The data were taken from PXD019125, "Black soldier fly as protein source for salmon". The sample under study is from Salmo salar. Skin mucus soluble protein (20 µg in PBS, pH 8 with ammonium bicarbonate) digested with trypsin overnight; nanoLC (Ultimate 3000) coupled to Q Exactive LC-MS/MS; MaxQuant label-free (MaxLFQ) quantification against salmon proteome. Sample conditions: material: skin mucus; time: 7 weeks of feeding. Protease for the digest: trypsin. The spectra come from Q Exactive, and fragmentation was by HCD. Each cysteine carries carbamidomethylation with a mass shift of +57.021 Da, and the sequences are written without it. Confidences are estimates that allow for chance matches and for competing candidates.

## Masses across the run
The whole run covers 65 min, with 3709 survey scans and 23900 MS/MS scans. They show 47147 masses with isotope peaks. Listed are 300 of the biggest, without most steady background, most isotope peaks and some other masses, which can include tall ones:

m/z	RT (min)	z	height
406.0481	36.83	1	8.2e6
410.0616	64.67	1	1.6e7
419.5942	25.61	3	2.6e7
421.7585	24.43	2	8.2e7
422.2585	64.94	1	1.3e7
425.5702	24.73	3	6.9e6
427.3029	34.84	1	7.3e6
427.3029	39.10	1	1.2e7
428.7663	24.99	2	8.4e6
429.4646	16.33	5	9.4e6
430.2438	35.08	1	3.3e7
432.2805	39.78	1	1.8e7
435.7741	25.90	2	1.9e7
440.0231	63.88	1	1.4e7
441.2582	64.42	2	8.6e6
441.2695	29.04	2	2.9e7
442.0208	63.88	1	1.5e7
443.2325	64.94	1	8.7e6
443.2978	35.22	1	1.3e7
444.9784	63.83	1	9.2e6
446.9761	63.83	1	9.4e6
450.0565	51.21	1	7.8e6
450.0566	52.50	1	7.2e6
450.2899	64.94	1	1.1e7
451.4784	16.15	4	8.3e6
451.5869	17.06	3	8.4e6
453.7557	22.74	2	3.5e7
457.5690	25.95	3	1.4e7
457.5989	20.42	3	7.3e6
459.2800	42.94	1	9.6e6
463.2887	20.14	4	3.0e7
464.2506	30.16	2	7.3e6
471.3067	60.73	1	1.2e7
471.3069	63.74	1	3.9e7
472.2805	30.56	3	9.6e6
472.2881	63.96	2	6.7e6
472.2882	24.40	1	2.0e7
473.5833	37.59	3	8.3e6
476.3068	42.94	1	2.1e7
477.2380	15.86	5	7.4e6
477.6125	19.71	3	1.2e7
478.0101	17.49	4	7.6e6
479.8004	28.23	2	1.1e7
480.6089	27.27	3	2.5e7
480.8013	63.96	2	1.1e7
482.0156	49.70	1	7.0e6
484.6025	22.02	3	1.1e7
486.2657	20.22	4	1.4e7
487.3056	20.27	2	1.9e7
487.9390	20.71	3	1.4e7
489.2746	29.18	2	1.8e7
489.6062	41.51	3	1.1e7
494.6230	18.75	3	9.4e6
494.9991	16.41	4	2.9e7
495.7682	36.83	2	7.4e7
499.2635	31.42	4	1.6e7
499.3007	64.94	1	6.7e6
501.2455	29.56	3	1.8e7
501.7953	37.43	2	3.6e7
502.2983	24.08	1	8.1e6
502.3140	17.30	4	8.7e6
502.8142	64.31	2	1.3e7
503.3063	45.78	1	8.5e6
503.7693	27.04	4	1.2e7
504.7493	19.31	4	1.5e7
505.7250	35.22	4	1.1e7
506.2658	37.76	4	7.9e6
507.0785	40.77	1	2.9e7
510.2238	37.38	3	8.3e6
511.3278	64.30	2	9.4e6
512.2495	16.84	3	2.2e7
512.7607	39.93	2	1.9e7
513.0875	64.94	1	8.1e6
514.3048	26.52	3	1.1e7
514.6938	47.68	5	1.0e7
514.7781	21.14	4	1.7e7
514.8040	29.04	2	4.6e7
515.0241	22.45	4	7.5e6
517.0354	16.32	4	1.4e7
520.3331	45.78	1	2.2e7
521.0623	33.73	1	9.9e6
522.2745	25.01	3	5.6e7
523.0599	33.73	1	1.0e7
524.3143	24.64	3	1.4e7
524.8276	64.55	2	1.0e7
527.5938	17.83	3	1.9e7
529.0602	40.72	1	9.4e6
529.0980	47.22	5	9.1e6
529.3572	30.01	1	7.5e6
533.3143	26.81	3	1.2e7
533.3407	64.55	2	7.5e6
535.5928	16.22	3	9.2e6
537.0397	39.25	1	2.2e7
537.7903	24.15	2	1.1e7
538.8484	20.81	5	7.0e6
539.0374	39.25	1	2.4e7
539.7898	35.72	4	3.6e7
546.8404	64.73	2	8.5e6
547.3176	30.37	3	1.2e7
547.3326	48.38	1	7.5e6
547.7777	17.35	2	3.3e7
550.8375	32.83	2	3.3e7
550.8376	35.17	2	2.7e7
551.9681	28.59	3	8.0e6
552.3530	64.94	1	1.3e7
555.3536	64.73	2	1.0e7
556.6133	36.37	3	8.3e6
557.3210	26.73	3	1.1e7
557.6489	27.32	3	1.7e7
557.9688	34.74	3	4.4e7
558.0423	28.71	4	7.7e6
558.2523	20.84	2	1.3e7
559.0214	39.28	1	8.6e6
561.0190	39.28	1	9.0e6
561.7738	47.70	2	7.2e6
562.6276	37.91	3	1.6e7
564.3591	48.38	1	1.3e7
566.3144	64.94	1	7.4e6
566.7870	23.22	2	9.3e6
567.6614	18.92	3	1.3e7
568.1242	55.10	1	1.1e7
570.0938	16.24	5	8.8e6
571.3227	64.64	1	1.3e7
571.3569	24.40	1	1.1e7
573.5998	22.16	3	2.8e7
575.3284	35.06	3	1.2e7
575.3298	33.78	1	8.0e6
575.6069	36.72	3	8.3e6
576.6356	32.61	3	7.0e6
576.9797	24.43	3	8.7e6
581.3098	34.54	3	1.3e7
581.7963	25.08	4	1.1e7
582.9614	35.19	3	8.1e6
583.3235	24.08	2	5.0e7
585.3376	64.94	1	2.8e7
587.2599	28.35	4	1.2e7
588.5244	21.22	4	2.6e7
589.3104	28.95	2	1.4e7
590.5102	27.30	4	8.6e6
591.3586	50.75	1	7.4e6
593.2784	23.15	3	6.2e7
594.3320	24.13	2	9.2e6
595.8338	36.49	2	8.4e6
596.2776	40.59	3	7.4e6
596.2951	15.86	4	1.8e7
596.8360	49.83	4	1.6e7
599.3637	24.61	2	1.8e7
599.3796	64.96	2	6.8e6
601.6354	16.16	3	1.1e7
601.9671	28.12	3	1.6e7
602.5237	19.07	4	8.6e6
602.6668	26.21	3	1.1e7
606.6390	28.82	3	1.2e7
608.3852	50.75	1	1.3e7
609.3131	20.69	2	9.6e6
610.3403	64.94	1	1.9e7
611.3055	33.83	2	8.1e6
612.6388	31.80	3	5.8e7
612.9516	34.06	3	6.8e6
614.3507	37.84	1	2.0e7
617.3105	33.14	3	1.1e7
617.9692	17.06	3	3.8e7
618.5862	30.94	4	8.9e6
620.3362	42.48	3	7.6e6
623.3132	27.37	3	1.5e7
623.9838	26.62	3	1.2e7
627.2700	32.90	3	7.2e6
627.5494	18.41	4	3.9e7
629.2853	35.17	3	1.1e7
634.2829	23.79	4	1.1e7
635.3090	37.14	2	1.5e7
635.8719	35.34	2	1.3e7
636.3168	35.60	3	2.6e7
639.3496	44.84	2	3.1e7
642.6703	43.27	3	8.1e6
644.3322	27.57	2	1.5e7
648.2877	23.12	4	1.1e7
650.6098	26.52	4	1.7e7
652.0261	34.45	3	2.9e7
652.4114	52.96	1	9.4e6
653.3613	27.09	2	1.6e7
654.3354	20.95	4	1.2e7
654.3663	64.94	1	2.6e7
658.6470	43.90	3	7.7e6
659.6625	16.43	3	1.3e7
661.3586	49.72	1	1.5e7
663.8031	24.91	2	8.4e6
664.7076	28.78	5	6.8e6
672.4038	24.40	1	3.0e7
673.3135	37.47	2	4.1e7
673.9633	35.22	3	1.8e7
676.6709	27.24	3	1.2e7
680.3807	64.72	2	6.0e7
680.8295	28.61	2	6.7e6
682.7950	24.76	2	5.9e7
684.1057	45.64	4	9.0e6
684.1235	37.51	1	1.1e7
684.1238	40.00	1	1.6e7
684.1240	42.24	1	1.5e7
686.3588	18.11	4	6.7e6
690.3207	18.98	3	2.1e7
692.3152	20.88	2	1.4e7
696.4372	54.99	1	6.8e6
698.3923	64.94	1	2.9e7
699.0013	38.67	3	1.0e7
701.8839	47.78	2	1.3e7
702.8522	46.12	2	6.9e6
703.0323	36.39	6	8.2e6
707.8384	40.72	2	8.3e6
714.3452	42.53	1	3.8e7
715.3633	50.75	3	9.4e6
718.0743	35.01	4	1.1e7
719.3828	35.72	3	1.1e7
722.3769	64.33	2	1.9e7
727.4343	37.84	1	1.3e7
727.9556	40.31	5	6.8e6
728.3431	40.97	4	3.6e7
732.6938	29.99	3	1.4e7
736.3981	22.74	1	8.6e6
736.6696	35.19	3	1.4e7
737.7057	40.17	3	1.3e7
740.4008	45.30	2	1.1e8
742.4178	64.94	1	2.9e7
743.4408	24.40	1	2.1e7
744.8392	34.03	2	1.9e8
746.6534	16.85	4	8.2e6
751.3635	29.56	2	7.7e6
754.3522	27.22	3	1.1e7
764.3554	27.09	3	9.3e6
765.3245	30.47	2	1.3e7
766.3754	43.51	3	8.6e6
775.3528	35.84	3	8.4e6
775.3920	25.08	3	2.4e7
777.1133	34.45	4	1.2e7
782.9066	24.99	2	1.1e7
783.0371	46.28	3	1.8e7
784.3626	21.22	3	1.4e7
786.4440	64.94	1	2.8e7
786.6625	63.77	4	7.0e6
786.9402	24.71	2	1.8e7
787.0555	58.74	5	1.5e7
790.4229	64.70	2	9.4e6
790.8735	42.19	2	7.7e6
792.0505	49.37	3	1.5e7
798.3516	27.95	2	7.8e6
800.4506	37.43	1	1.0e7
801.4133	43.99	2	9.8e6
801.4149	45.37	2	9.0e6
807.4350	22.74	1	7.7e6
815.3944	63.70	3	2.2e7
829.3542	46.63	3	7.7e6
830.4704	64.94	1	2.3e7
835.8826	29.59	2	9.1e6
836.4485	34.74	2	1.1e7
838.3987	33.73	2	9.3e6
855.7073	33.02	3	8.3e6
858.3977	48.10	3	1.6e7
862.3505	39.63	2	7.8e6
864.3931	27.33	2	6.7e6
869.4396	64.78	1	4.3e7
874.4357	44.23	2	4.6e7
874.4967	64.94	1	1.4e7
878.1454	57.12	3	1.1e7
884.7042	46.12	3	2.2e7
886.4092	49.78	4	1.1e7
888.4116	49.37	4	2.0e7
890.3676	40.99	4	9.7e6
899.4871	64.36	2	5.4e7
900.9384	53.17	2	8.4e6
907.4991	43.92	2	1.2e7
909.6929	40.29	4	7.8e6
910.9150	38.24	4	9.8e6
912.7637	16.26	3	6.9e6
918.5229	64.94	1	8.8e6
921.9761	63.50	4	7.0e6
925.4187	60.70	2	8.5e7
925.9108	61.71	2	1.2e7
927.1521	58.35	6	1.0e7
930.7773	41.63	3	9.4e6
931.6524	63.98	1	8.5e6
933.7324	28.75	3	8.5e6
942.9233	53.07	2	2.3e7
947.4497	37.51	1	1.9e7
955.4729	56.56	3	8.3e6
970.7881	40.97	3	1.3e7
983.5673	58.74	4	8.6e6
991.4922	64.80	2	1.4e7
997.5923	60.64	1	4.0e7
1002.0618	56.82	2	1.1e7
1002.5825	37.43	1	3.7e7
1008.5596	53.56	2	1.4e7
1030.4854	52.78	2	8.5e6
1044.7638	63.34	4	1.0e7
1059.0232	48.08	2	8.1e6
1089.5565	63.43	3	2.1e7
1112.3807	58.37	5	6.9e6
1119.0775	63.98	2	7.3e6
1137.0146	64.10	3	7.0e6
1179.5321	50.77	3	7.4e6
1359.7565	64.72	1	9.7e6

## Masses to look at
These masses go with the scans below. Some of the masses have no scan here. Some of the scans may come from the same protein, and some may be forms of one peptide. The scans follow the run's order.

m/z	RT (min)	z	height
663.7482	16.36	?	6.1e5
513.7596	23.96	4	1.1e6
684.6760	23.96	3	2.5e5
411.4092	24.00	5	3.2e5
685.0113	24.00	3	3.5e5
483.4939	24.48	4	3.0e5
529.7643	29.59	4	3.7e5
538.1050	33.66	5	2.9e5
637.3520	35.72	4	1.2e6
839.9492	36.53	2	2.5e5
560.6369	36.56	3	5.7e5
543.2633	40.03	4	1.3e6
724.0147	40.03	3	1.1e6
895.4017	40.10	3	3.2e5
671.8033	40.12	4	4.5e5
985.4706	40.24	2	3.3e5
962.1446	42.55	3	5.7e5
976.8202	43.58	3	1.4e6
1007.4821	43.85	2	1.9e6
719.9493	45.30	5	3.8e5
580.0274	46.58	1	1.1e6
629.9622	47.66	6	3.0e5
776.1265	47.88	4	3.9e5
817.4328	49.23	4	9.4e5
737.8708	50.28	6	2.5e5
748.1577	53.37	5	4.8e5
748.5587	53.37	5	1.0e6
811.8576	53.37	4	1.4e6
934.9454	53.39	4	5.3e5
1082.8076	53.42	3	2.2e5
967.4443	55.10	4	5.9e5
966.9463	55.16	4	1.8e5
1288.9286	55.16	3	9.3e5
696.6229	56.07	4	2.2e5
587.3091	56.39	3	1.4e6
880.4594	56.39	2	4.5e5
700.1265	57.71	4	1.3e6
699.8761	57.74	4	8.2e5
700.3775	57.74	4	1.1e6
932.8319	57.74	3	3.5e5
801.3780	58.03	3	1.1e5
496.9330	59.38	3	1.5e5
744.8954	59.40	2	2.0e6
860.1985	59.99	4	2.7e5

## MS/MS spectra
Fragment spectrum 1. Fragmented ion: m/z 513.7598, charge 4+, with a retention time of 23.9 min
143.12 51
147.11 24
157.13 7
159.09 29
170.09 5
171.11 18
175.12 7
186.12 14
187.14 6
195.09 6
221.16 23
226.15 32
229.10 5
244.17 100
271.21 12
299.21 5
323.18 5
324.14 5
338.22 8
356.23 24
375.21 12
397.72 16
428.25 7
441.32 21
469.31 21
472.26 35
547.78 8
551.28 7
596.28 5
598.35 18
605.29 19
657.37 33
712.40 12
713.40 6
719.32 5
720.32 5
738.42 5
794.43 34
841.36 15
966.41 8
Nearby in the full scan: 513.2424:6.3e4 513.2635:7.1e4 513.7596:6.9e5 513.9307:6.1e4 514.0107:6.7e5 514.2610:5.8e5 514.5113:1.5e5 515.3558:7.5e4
Assignment: GLKGIENMDNWHGKPMPK, 99%
Peak assignments: a2 at 143.12, y1 at 147.11, W immonium at 159.09, b2 at 171.11, int. KG at 186.12, int. HG at 195.09, b5-18^2 at 226.15, int. PM at 229.10, y2 at 244.17, a3 at 271.21, b3 at 299.21, int. HGK at 323.18, int. WH at 324.14, b4-18 at 338.22, b4 at 356.23, y3 at 375.21, y7^2 at 397.72, int. KGIE at 428.25, a5 at 441.32, b5 at 469.31, y4 at 472.26, y9^2 at 547.78, b6 at 598.35, y10^2 at 605.29, y6 at 657.37, b7 at 712.40, y12-17^2 at 719.32, y7 at 794.43

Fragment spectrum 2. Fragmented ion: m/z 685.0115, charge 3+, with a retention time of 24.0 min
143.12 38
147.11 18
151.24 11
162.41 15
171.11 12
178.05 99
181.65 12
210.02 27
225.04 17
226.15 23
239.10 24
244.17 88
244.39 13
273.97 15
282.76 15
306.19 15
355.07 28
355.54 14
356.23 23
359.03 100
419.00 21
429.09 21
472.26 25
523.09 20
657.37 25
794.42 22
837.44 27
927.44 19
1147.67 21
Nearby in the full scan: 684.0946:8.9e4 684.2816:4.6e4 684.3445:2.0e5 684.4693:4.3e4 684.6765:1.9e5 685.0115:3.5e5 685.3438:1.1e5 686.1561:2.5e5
Assignment: GLKGIENMDNWHGKPMPK with an M+1 precursor, 90%
Peak assignments: a2 at 143.12, y1 at 147.11, b2 at 171.11, b5-18^2 at 226.15, y2 at 244.17, b4 at 356.23, y4 at 472.26, y6 at 657.37

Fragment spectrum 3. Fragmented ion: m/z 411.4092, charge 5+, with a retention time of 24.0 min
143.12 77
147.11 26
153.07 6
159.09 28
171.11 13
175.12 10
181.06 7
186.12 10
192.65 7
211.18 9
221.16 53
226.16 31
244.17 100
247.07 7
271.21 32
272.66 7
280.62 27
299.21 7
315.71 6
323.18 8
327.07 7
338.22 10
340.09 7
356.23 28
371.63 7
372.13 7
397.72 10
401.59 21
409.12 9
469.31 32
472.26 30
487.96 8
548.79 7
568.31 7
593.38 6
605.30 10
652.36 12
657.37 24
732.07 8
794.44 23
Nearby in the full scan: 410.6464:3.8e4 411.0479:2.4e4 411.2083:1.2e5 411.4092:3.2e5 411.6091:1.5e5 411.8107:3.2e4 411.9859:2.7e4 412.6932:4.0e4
Assignment: GLKGIENMDNWHGKPMPK with an M+1 precursor, 99%
Peak assignments: a2 at 143.12, y1 at 147.11, W immonium at 159.09, b2 at 171.11, int. KG at 186.12, b5-18^2 at 226.16, y2 at 244.17, int. MD at 247.07, a3 at 271.21, b3 at 299.21, int. HGK at 323.18, b4-18 at 338.22, b4 at 356.23, y7^2 at 397.72, b5 at 469.31, y4 at 472.26, y10^2 at 605.30, y6 at 657.37, y7 at 794.44

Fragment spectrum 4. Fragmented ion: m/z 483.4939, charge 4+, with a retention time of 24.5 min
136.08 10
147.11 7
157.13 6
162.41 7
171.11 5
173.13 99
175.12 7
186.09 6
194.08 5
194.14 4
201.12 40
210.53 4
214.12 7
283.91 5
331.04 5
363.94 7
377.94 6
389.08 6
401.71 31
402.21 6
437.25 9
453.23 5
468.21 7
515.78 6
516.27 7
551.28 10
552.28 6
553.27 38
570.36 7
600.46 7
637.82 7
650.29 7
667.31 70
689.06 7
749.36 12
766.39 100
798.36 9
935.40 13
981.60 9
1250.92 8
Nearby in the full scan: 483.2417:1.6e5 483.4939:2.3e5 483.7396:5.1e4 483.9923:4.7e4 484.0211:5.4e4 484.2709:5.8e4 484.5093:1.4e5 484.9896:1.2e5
Assignment: LGQSEAAPLKHDMDVYR with an M+1 precursor, 85%
Peak assignments: Y immonium at 136.08, b2 at 171.11, y1 at 175.12, y3 at 437.25, y7^2 at 468.21, y4 at 552.28, y6 at 798.36, y7 at 935.40

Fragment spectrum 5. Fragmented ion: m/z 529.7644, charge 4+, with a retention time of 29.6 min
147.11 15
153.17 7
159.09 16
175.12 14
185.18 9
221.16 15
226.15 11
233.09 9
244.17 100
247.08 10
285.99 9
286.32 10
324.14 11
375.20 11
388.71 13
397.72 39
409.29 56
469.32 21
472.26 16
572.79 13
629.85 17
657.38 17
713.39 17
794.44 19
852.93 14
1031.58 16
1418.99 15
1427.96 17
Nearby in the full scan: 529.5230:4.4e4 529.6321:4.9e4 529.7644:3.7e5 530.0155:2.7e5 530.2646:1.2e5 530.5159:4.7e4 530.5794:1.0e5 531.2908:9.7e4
Assignment: GLKGIEDMEYWHGKPMPK, 90%
Peak assignments: y1 at 147.11, W immonium at 159.09, b5-18^2 at 226.15, y2 at 244.17, int. DM at 247.08, int. WH at 324.14, y3 at 375.20, y7^2 at 397.72, b5 at 469.32, y4 at 472.26, y6 at 657.38, b7 at 713.39, y7 at 794.44

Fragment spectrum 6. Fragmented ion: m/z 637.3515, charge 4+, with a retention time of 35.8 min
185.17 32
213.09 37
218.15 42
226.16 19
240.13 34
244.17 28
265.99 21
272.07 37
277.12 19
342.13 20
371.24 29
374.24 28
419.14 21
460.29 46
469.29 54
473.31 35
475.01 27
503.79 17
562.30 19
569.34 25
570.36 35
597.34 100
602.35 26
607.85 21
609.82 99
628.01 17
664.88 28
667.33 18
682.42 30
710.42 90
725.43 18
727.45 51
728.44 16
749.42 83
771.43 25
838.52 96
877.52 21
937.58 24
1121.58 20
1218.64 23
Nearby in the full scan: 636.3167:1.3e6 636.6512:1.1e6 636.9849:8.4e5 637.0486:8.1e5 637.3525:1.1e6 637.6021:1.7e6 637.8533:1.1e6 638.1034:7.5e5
Assignment: ITRPELKVIYDPDEKFEVGVAK, 50% or LTRPELKVIYDPDEKFEVGVAK, 50%
I/L variants: identical fragment masses.
Peak assignments (first sequence): int. DP at 213.09, y2 at 218.15, int. FE at 277.12, int. PDE at 342.13, b3 at 371.24, y4 at 374.24, b8-18^2 at 460.29, b8^2 at 469.29, y5 at 473.31, y9^2 at 503.79, a5 at 569.34, b5 at 597.34, y6 at 602.35, y11^2 at 609.82, b11^2 at 664.88, y12^2 at 667.33, b6 at 710.42, y7 at 749.42, b7 at 838.52, y8 at 877.52, b8 at 937.58, y10 at 1121.58, y11 at 1218.64

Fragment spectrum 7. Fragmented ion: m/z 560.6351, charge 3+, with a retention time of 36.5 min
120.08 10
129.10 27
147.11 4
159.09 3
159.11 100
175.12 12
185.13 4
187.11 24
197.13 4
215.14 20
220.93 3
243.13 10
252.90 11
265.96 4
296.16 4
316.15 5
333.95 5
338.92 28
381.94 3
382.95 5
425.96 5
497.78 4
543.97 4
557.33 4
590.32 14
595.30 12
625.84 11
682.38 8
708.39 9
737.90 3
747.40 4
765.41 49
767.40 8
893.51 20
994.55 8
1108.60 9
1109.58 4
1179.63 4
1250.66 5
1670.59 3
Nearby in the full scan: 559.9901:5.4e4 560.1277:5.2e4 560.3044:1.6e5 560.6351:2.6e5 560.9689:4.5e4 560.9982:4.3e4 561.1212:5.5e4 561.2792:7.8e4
Assignment: SVELAANTKGICFIR with an M+1 precursor, 50% or SVELAANTKGICFLR with an M+1 precursor, 50%
I/L variants: identical fragment masses.
Peak assignments (first sequence): F immonium at 120.08, a2 at 159.11, y1 at 175.12, int. LA at 185.13, b2 at 187.11, int. EL-28 at 215.14, int. EL at 243.13, b3 at 316.15, y8^2 at 497.78, y10^2 at 590.32, y4 at 595.30, y11^2 at 625.84, y12^2 at 682.38, y5 at 708.39, y13-18^2 at 737.90, y6 at 765.41, y7 at 893.51, y8 at 994.55, y9 at 1108.60, y10 at 1179.63, y11 at 1250.66

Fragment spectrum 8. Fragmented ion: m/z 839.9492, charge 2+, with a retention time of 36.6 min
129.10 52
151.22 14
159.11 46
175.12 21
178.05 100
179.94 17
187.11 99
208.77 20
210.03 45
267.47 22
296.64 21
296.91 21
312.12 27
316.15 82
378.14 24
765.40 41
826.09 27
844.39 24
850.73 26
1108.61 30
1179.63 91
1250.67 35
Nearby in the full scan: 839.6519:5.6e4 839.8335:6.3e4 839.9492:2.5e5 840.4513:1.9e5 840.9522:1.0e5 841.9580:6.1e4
Assignment: SVELAANTKGICFIR, 50% or SVELAANTKGICFLR, 50%
I/L variants: identical fragment masses.
Peak assignments (first sequence): a2 at 159.11, y1 at 175.12, b2 at 187.11, b3 at 316.15, y6 at 765.40, y9 at 1108.61, y10 at 1179.63, y11 at 1250.67

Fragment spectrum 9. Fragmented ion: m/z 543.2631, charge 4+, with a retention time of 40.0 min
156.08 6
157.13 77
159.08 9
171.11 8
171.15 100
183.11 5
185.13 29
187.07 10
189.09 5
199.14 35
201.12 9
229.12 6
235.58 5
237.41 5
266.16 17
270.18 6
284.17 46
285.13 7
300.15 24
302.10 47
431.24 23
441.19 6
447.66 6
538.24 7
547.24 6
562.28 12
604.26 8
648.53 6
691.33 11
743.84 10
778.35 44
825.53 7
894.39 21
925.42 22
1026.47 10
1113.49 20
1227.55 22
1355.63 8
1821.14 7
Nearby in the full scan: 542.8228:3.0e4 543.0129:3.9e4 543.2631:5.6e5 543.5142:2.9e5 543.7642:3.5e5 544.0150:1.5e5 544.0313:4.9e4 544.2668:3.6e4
Assignment: VVALDADMKNSTFSEMFHK, 99%
Peak assignments: int. AL-28 at 157.13, int. DA-28 at 159.08, int. VA at 171.11, a2 at 171.15, int. AL at 185.13, int. DA at 187.07, int. ST at 189.09, b2 at 199.14, int. LD-28 at 201.12, int. LD at 229.12, y2-18 at 266.16, b3 at 270.18, y2 at 284.17, int. FH at 285.13, int. ALD at 300.15, int. DAD at 302.10, y3 at 431.24, y4 at 562.28, y5 at 691.33, y12^2 at 743.84, y6 at 778.35, y15^2 at 894.39, y7 at 925.42, y8 at 1026.47, y9 at 1113.49, y10 at 1227.55, y11 at 1355.63

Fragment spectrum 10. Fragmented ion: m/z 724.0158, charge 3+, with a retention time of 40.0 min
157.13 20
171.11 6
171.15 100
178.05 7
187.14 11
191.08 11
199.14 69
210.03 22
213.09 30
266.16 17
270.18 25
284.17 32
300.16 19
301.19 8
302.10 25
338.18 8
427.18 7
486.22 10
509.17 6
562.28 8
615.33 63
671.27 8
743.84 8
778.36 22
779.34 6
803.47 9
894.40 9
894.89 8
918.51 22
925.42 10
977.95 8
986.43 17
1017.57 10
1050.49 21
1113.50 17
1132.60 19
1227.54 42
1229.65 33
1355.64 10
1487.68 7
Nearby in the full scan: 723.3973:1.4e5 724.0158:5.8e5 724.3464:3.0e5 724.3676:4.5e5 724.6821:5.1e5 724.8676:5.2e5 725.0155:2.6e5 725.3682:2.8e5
Same neutral mass as scan 9, in a different charge state and at about the same time. Recurring here: that scan's y4, y6, y7, y9, y10, y11, y12^2 and y15^2.
Assignment: VVALDADMKNSTFSEMFHK, 99%
Peak assignments: int. VA at 171.11, a2 at 171.15, b2 at 199.14, y2-18 at 266.16, b3 at 270.18, y2 at 284.17, int. ALD at 300.16, int. DAD at 302.10, y4 at 562.28, y12^2 at 743.84, y6 at 778.36, y15^2 at 894.40, y7 at 925.42, y17-17^2 at 977.95, y9 at 1113.50, y10 at 1227.54, y11 at 1355.64

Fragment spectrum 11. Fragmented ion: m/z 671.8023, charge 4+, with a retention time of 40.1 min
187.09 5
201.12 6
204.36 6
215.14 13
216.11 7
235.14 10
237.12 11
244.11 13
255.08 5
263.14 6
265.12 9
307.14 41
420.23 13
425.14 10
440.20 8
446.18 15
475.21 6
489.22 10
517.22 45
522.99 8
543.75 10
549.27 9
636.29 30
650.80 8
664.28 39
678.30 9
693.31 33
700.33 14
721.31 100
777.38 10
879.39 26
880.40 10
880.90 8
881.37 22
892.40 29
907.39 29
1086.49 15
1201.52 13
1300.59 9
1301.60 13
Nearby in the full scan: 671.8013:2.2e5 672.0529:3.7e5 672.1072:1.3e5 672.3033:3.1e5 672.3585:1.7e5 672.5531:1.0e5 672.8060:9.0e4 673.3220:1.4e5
Assignment: RCEAFGWNTYVVDGHDVEELCK, 99%
Peak assignments: int. GW-28 at 216.11, int. YV-28 at 235.14, int. TY-28 at 237.12, int. GW at 244.11, int. YV at 263.14, int. TY at 265.12, y2 at 307.14, y3 at 420.23, int. DGHD at 425.14, b3 at 446.18, a4 at 489.22, b4 at 517.22, y9^2 at 543.75, y4 at 549.27, a5 at 636.29, y11^2 at 650.80, b5 at 664.28, y5 at 678.30, a6 at 693.31, y12^2 at 700.33, b6 at 721.31, y6 at 777.38, a7 at 879.39, y15-18^2 at 880.40, y15-17^2 at 880.90, y7 at 892.40, b7 at 907.39, y9 at 1086.49, y10 at 1201.52, y11 at 1300.59, y11+i at 1301.60

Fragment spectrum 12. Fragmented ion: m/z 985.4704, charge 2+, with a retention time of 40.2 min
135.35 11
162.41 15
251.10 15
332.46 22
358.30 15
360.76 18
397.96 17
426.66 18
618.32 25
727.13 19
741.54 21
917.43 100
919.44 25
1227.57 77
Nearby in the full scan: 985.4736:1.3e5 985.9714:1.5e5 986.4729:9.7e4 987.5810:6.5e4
Assignment: AIPTCTVFYPSDGVSAER, 60%
Peak assignments: y6 at 618.32, y9 at 917.43, y11 at 1227.57

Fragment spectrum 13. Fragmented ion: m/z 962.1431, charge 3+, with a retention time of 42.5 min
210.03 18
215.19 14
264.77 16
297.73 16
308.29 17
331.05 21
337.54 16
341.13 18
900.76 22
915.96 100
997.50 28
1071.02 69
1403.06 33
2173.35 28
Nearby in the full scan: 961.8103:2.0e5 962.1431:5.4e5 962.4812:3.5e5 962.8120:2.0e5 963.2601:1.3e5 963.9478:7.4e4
Assignment: AIPTCTVFYPSDGVSAERSVELAANTK with an M+1 precursor, 60%
Peak assignments: y18^2 at 915.96, y19^2 at 997.50, y20^2 at 1071.02

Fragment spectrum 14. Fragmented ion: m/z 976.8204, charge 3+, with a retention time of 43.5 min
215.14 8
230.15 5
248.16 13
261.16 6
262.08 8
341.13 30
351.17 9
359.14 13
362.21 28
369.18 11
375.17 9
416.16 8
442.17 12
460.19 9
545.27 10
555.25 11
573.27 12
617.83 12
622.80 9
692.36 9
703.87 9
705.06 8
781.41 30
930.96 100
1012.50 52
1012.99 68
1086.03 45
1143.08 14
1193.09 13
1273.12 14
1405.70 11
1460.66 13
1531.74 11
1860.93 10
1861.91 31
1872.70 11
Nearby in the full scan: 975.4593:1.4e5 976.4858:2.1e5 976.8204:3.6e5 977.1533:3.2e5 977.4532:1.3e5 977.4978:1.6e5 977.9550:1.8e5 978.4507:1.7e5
Assignment: AIPTCTLFYPSDGVSTERSVELAANTK with an M+1 precursor, 90%
Peak assignments: int. TL at 215.14, y2-18 at 230.15, y2 at 248.16, int. LF at 261.16, int. PTC-18 at 341.13, int. PTC at 359.14, y3 at 362.21, int. CTL at 375.17, int. PTCT at 460.19, y15^2 at 781.41, y18^2 at 930.96, y19^2 at 1012.50, y20^2 at 1086.03, y22^2 at 1193.09, y23^2 at 1273.12, y13 at 1405.70, y18 at 1860.93

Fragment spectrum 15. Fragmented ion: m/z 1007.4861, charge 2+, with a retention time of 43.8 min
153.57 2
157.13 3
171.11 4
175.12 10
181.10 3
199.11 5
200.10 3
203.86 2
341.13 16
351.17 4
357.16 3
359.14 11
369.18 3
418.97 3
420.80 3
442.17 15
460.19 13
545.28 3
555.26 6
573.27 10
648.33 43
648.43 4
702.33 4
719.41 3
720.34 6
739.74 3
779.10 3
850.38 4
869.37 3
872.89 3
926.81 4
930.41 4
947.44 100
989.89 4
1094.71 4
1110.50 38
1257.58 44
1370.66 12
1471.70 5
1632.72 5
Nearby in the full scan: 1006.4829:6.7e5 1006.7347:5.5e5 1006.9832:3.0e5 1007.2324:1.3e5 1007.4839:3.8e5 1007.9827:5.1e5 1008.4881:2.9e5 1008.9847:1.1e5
Assignment: AIPTCTLFYPSDGVSTER, 90%
Peak assignments: a2 at 157.13, int. PT-28 at 171.11, y1 at 175.12, int. PT-18 at 181.10, int. PT at 199.11, int. PTC-18 at 341.13, int. PTC at 359.14, int. PTCT at 460.19, int. PTCTL at 573.27, y6 at 648.33, int. PTCTLF at 720.34, y9-17 at 930.41, y9 at 947.44, y10 at 1110.50, y11 at 1257.58, y12 at 1370.66, y13 at 1471.70

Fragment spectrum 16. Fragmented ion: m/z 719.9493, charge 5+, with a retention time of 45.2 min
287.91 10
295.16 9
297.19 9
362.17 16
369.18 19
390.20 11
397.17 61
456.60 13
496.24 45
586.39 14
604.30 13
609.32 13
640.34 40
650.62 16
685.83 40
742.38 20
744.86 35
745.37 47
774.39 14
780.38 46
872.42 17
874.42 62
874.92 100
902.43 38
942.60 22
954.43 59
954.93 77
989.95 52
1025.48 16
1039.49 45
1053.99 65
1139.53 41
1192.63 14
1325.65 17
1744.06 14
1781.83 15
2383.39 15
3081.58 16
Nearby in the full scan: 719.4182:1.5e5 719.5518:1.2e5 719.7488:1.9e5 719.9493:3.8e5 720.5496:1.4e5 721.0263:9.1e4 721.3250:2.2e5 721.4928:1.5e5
Assignment: LEFVDVATGSLGQGLGAACGMAYTGKHFDKSSYR with an M+2 precursor, 90%
Peak assignments: int. FVD at 362.17, y6-18^2 at 369.18, b3 at 390.20, b5 at 604.30, y5 at 640.34, y12^2 at 744.86, b7 at 774.39, y13^2 at 780.38, y15^2 at 874.42, y15^2+i at 874.92, y7 at 902.43, y16^2 at 954.43, y16^2+i at 954.93, y17^2 at 989.95, y18^2 at 1025.48, y8 at 1039.49, y19^2 at 1053.99, y11 at 1325.65

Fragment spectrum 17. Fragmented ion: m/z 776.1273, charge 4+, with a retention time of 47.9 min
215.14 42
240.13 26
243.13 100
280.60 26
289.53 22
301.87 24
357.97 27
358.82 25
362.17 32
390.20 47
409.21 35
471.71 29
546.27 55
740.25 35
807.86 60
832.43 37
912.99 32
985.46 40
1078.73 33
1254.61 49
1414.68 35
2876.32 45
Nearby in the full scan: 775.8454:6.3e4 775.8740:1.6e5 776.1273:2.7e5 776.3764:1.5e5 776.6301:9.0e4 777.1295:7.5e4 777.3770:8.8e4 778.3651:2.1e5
Assignment: LEFVDVATGSLGQGLGAACGMAYTGKHFDK with an M+1 precursor, 60%
Peak assignments: a2 at 215.14, b2 at 243.13, b3 at 390.20, y3 at 409.21, y4 at 546.27, y7 at 832.43, b29^3 at 985.46, y11 at 1254.61

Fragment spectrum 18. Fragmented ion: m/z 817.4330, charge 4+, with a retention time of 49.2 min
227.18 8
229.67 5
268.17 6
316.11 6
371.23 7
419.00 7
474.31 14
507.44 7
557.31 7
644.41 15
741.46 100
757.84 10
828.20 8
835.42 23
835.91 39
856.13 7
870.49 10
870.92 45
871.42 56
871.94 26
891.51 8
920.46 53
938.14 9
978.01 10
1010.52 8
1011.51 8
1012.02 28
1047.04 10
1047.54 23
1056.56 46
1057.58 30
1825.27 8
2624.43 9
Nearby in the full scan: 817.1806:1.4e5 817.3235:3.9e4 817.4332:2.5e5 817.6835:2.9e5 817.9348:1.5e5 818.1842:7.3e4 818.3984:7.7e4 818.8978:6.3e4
Assignment: IITVEDHYREGGLGEAVLSAVGEEPGIVVTR with an M+1 precursor, 90%
Peak assignments: b2 at 227.18, int. PGI at 268.17, int. GEE at 316.11, y7^2 at 371.23, y4 at 474.31, y6 at 644.41, y7 at 741.46, b15^2 at 835.42, y8 at 870.49, b16^2 at 870.92, b16^2+i at 871.42, b17^2 at 920.46, b19-18^2 at 1011.51, b19-17^2 at 1012.02, b20-18^2 at 1047.04, b20-17^2 at 1047.54, y10 at 1056.56

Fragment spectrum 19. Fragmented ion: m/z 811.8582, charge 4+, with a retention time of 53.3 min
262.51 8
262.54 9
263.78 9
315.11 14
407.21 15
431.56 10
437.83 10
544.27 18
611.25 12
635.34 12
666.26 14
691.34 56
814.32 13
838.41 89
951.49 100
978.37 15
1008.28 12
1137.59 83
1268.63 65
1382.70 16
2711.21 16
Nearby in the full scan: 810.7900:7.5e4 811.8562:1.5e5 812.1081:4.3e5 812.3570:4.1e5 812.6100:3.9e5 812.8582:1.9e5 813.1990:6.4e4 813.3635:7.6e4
Assignment: ATCASNSGHPTTCCSAAELMSVLFFHTMR, 90%
Peak assignments: b3-18 at 315.11, y3 at 407.21, y4 at 544.27, y5 at 691.34, y6 at 838.41, y7 at 951.49, y9 at 1137.59, y10 at 1268.63

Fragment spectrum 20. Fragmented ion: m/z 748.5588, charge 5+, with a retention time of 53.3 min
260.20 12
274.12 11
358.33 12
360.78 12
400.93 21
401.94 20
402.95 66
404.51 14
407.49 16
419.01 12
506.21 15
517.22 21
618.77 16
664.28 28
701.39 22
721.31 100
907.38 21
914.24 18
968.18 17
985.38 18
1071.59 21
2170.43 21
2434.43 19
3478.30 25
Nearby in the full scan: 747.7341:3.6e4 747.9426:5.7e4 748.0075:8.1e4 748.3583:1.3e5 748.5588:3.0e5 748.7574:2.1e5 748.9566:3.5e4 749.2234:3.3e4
Assignment: RCEAFGWNTYVVDGHDVEELCKALWQAQQVK with an M+2 precursor, 60%
Peak assignments: b4 at 517.22, b5 at 664.28, y6 at 701.39, b6 at 721.31, b7 at 907.38, y9 at 1071.59

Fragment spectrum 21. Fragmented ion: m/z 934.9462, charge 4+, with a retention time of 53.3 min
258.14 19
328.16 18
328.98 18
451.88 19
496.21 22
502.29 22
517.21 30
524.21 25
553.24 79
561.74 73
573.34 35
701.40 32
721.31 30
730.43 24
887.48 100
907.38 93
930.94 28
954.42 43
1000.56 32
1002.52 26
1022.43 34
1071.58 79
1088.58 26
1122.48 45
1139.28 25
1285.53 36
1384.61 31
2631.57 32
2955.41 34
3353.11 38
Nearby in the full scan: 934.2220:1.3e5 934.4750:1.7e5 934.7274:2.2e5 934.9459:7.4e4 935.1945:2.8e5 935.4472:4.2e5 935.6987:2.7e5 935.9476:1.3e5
Against scan 11, this peptide measures about 1052.58 Da heavier. Recurring here: scan 11's b4, b6 and b7.
Assignment: RCEAFGWNTYVVDGHDVEELCKALWQAQQVK, 90%
Peak assignments: int. QAQ at 328.16, y4 at 502.29, b4 at 517.21, b9-17^2 at 553.24, b9^2 at 561.74, y5 at 573.34, y6 at 701.40, b6 at 721.31, y7 at 887.48, b7 at 907.38, b16^2 at 954.42, y8 at 1000.56, y9 at 1071.58, b9 at 1122.48, b10 at 1285.53, b11 at 1384.61

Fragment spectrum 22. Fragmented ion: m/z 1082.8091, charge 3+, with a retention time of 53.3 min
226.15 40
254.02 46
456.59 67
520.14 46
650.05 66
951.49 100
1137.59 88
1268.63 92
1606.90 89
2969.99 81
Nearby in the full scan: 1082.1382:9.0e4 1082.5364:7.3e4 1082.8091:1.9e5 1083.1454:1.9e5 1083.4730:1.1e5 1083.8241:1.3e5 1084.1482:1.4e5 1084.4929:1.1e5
Assignment: ATCASNSGHPTTCCSAAELMSVLFFHTMR with an M+2 precursor, 60%
Peak assignments: y7 at 951.49, y9 at 1137.59, y10 at 1268.63

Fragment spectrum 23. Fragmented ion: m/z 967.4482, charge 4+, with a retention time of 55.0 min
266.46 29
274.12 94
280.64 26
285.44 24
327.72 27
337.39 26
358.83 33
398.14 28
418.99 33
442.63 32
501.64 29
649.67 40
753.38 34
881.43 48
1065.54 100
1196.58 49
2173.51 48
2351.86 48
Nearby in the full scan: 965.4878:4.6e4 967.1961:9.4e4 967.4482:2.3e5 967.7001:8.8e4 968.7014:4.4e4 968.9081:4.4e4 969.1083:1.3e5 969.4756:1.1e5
Assignment: MAAVSESNINLAGSHCGVSIGEDGPSQMALEDIAMFR with an M+2 precursor, 55%
Peak assignments: b3 at 274.12, y7 at 881.43, y9 at 1065.54, y10 at 1196.58

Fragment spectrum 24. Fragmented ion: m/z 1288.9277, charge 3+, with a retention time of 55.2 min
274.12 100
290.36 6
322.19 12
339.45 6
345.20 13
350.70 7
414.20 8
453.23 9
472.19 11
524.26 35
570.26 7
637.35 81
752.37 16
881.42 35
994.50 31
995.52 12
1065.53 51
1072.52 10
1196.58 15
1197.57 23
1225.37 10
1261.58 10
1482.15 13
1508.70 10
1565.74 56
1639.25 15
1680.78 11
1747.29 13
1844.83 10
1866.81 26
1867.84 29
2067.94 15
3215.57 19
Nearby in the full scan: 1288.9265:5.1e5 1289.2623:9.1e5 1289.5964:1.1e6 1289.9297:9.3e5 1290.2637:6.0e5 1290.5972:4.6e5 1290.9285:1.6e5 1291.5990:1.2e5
Assignment: MAAVSESNINLAGSHCGVSIGEDGPSQMALEDIAMFR, 90%
Peak assignments: b3 at 274.12, y2 at 322.19, y3 at 453.23, y4 at 524.26, y5 at 637.35, y6 at 752.37, y7 at 881.42, y8 at 994.50, y9 at 1065.53, y10 at 1196.58, y14 at 1565.74, y15 at 1680.78, y17 at 1866.81, b19-18 at 1867.84

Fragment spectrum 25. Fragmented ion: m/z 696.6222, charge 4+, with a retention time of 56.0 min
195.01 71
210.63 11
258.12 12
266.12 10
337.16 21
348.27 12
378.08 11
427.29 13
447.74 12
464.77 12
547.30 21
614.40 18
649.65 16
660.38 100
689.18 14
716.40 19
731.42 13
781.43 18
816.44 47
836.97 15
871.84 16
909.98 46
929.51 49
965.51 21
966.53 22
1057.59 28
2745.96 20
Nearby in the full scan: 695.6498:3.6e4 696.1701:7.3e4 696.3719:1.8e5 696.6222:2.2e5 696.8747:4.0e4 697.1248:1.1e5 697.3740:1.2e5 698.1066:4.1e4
Assignment: GHAAPILYAAWAEAGFVKEADLVNLR with an M+1 precursor, 90%
Peak assignments: int. AW at 258.12, b3 at 266.12, b4 at 337.16, b9^2 at 447.74, b6 at 547.30, y5 at 614.40, b7 at 660.38, y13^2 at 716.40, y15^2 at 816.44, y8 at 929.51, b10 at 965.51, y9 at 1057.59

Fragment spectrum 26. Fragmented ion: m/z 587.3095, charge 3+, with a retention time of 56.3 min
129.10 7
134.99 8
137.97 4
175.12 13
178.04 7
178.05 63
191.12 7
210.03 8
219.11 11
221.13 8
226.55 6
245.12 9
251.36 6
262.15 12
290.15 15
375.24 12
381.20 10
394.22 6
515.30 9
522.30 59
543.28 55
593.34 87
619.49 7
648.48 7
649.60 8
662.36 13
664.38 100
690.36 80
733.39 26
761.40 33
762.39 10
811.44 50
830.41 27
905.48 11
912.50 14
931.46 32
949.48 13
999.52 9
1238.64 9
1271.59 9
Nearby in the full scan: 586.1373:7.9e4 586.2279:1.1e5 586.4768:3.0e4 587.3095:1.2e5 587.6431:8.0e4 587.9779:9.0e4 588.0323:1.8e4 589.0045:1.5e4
Assignment: DRTVAFASTFAAFLSR, 99%
Peak assignments: y1 at 175.12, int. AF-28 at 191.12, int. AF at 219.11, y2-17 at 245.12, y2 at 262.15, int. AFA at 290.15, y3 at 375.24, b7^2 at 381.20, y4 at 522.30, b5 at 543.28, y5 at 593.34, a6 at 662.36, y6 at 664.38, b6 at 690.36, a7 at 733.39, b7 at 761.40, y7 at 811.44, b8-18 at 830.41, y8 at 912.50, b9-18 at 931.46, b9 at 949.48, y9 at 999.52

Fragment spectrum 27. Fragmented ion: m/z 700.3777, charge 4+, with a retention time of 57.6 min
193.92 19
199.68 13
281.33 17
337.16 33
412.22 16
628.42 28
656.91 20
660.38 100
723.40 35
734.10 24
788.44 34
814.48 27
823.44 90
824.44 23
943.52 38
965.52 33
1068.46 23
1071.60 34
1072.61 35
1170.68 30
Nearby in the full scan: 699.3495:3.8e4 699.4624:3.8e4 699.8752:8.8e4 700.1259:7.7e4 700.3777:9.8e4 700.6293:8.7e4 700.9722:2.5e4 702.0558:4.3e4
Assignment: GHAAPILYAAWAEAGFVKEADLINLR with an M+2 precursor, 90%
Peak assignments: b4 at 337.16, b8^2 at 412.22, y5 at 628.42, b7 at 660.38, y13^2 at 723.40, y21^3 at 788.44, y7 at 814.48, b8 at 823.44, y8 at 943.52, b10 at 965.52, y9 at 1071.60, y10 at 1170.68

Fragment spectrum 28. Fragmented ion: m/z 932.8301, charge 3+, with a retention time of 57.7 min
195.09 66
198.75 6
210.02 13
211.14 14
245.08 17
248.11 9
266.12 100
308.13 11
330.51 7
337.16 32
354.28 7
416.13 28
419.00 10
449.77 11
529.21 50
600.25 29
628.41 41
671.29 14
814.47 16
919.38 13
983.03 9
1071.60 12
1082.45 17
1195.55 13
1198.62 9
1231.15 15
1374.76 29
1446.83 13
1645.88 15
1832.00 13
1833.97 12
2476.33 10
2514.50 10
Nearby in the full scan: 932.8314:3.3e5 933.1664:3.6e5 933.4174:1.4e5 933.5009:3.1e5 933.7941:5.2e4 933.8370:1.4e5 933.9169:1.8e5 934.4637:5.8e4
Assignment: GHAAPILYAAWAEAGFVKEADLINLR, 90%
Peak assignments: b2 at 195.09, int. PI at 211.14, b3-18 at 248.11, b3 at 266.12, b4 at 337.16, y5 at 628.41, y7 at 814.47, y9 at 1071.60, y12 at 1374.76, y15 at 1645.88, y16 at 1832.00

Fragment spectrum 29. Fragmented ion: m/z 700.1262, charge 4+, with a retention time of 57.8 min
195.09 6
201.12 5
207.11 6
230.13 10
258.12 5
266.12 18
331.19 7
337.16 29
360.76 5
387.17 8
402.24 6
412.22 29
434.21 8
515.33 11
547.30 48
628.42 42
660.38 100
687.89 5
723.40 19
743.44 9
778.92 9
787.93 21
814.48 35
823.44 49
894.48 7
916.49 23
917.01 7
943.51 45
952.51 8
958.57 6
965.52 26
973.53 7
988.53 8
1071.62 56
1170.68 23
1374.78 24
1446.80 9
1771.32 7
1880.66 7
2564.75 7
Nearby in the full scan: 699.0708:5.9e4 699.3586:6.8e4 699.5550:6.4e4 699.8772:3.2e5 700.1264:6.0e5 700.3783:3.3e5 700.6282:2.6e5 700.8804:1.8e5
Assignment: GHAAPILYAAWAEAGFVKEADLINLR with an M+1 precursor, 99%
Peak assignments: b2 at 195.09, int. AW-28 at 230.13, int. AW at 258.12, b3 at 266.12, b4 at 337.16, int. WAE at 387.17, y3 at 402.24, b8^2 at 412.22, b5 at 434.21, y4 at 515.33, b6 at 547.30, y5 at 628.42, b7 at 660.38, y12^2 at 687.89, y13^2 at 723.40, y6 at 743.44, y14-18^2 at 778.92, y14^2 at 787.93, y7 at 814.48, b8 at 823.44, b9 at 894.48, y16^2 at 916.49, y8 at 943.51, b10 at 965.52, y9 at 1071.62, y10 at 1170.68, y12 at 1374.78

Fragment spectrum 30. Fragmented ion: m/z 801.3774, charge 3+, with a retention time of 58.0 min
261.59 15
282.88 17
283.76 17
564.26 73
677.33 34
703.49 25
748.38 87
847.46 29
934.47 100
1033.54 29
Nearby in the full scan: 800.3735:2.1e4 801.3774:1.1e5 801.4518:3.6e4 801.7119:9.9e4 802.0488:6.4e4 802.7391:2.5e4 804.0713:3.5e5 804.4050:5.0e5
Assignment: FVECFIAEQNMVSVAIGCATR, 90%
Peak assignments: y5 at 564.26, y6 at 677.33, y7 at 748.38, y9 at 934.47, y10 at 1033.54

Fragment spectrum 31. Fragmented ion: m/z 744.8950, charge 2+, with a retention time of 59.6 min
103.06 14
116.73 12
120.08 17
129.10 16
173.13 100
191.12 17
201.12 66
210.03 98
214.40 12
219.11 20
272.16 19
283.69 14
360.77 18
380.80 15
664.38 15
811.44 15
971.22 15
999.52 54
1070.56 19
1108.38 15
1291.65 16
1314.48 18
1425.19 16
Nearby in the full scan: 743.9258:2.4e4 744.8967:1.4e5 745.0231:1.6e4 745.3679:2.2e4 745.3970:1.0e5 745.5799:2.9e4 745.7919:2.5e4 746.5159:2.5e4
Compared with scan 26, this peptide measures about 271.13 Da lighter. Recurring here: scan 26's y6, y7 and y9. Moved by the same mass: scan 26's b5 to 272.16 (b3 here).
Assignment: TVAFASTFAAFLSR, 90%
Peak assignments: F immonium at 120.08, a2 at 173.13, int. AF-28 at 191.12, b2 at 201.12, int. AF at 219.11, b3 at 272.16, y6 at 664.38, y7 at 811.44, y9 at 999.52, y10 at 1070.56

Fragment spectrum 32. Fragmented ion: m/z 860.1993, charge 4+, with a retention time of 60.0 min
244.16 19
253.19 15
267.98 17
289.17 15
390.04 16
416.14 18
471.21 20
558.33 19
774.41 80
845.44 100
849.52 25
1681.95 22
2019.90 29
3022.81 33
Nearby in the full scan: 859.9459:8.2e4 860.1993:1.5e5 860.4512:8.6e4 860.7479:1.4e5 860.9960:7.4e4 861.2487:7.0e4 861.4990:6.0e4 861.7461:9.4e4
Assignment: QSDSDKVTVIGAGVTLHEALAAADQLASEGVNIR with an M+2 precursor, 60%
Peak assignments: y5 at 558.33, y7 at 774.41, y8 at 845.44

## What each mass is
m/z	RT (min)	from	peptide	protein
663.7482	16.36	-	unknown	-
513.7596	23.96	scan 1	GLKGIENMDNWHGKPMPK	TKT
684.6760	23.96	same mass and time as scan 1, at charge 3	GLKGIENMDNWHGKPMPK	TKT
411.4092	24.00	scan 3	GLKGIENMDNWHGKPMPK with an M+1 precursor	TKT
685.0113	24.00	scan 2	GLKGIENMDNWHGKPMPK with an M+1 precursor	TKT
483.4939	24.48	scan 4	LGQSEAAPLKHDMDVYR with an M+1 precursor	TKT
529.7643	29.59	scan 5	GLKGIEDMEYWHGKPMPK	a variant or close relative of TKT
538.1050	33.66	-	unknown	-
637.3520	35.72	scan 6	ITRPELKVIYDPDEKFEVGVAK (I or L uncertain)	TKT
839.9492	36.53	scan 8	SVELAANTKGICFIR (I or L uncertain)	TKT
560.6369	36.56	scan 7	SVELAANTKGICFIR with an M+1 precursor (I or L uncertain)	TKT
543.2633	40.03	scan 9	VVALDADMKNSTFSEMFHK	TKT
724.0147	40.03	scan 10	VVALDADMKNSTFSEMFHK	TKT
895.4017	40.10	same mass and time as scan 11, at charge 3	RCEAFGWNTYVVDGHDVEELCK	TKT
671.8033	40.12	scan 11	RCEAFGWNTYVVDGHDVEELCK	TKT
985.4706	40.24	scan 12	AIPTCTVFYPSDGVSAER (uncertain)	a variant or close relative of TKT, if the peptide is right
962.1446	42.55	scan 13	AIPTCTVFYPSDGVSAERSVELAANTK with an M+1 precursor (uncertain)	a variant or close relative of TKT, if the peptide is right
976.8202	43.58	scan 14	AIPTCTLFYPSDGVSTERSVELAANTK with an M+1 precursor	TKT
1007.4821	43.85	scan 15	AIPTCTLFYPSDGVSTER	TKT
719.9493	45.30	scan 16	LEFVDVATGSLGQGLGAACGMAYTGKHFDKSSYR with an M+2 precursor	TKT
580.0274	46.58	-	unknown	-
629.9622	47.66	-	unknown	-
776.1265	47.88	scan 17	LEFVDVATGSLGQGLGAACGMAYTGKHFDK with an M+1 precursor (uncertain)	TKT, if the peptide is right
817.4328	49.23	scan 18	IITVEDHYREGGLGEAVLSAVGEEPGIVVTR with an M+1 precursor	a variant or close relative of TKT
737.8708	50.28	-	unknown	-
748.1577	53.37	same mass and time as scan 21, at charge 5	RCEAFGWNTYVVDGHDVEELCKALWQAQQVK	TKT
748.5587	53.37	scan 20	RCEAFGWNTYVVDGHDVEELCKALWQAQQVK with an M+2 precursor (uncertain)	TKT, if the peptide is right
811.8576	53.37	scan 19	ATCASNSGHPTTCCSAAELMSVLFFHTMR	TKT
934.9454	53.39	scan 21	RCEAFGWNTYVVDGHDVEELCKALWQAQQVK	TKT
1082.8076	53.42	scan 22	ATCASNSGHPTTCCSAAELMSVLFFHTMR with an M+2 precursor (uncertain)	TKT, if the peptide is right
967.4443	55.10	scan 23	MAAVSESNINLAGSHCGVSIGEDGPSQMALEDIAMFR with an M+2 precursor (uncertain)	TKT, if the peptide is right
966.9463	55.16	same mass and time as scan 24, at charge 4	MAAVSESNINLAGSHCGVSIGEDGPSQMALEDIAMFR	TKT
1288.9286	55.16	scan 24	MAAVSESNINLAGSHCGVSIGEDGPSQMALEDIAMFR	TKT
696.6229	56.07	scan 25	GHAAPILYAAWAEAGFVKEADLVNLR with an M+1 precursor	a variant or close relative of TKT
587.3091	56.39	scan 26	DRTVAFASTFAAFLSR	TKT
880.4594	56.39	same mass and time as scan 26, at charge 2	DRTVAFASTFAAFLSR	TKT
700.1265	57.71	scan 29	GHAAPILYAAWAEAGFVKEADLINLR with an M+1 precursor	TKT
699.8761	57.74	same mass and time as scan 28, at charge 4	GHAAPILYAAWAEAGFVKEADLINLR	TKT
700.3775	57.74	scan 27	GHAAPILYAAWAEAGFVKEADLINLR with an M+2 precursor	TKT
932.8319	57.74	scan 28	GHAAPILYAAWAEAGFVKEADLINLR	TKT
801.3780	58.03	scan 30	FVECFIAEQNMVSVAIGCATR	TKT
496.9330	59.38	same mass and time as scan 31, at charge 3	TVAFASTFAAFLSR	TKT
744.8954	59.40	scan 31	TVAFASTFAAFLSR	TKT
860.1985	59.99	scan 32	QSDSDKVTVIGAGVTLHEALAAADQLASEGVNIR with an M+2 precursor (uncertain)	a variant or close relative of TKT, if the peptide is right

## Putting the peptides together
- Scans 1, 2, 3, 4, 5, 6, 7, 8, 9, 10, 11, 14, 15, 16, 18, 19, 21, 24, 25, 26, 27, 28, 29, 30 and 31: 19 peptides of Transketolase (TKT, B5X4R7) or of its close relatives. Scans 12, 13, 17, 20, 22, 23 and 32 may belong here too.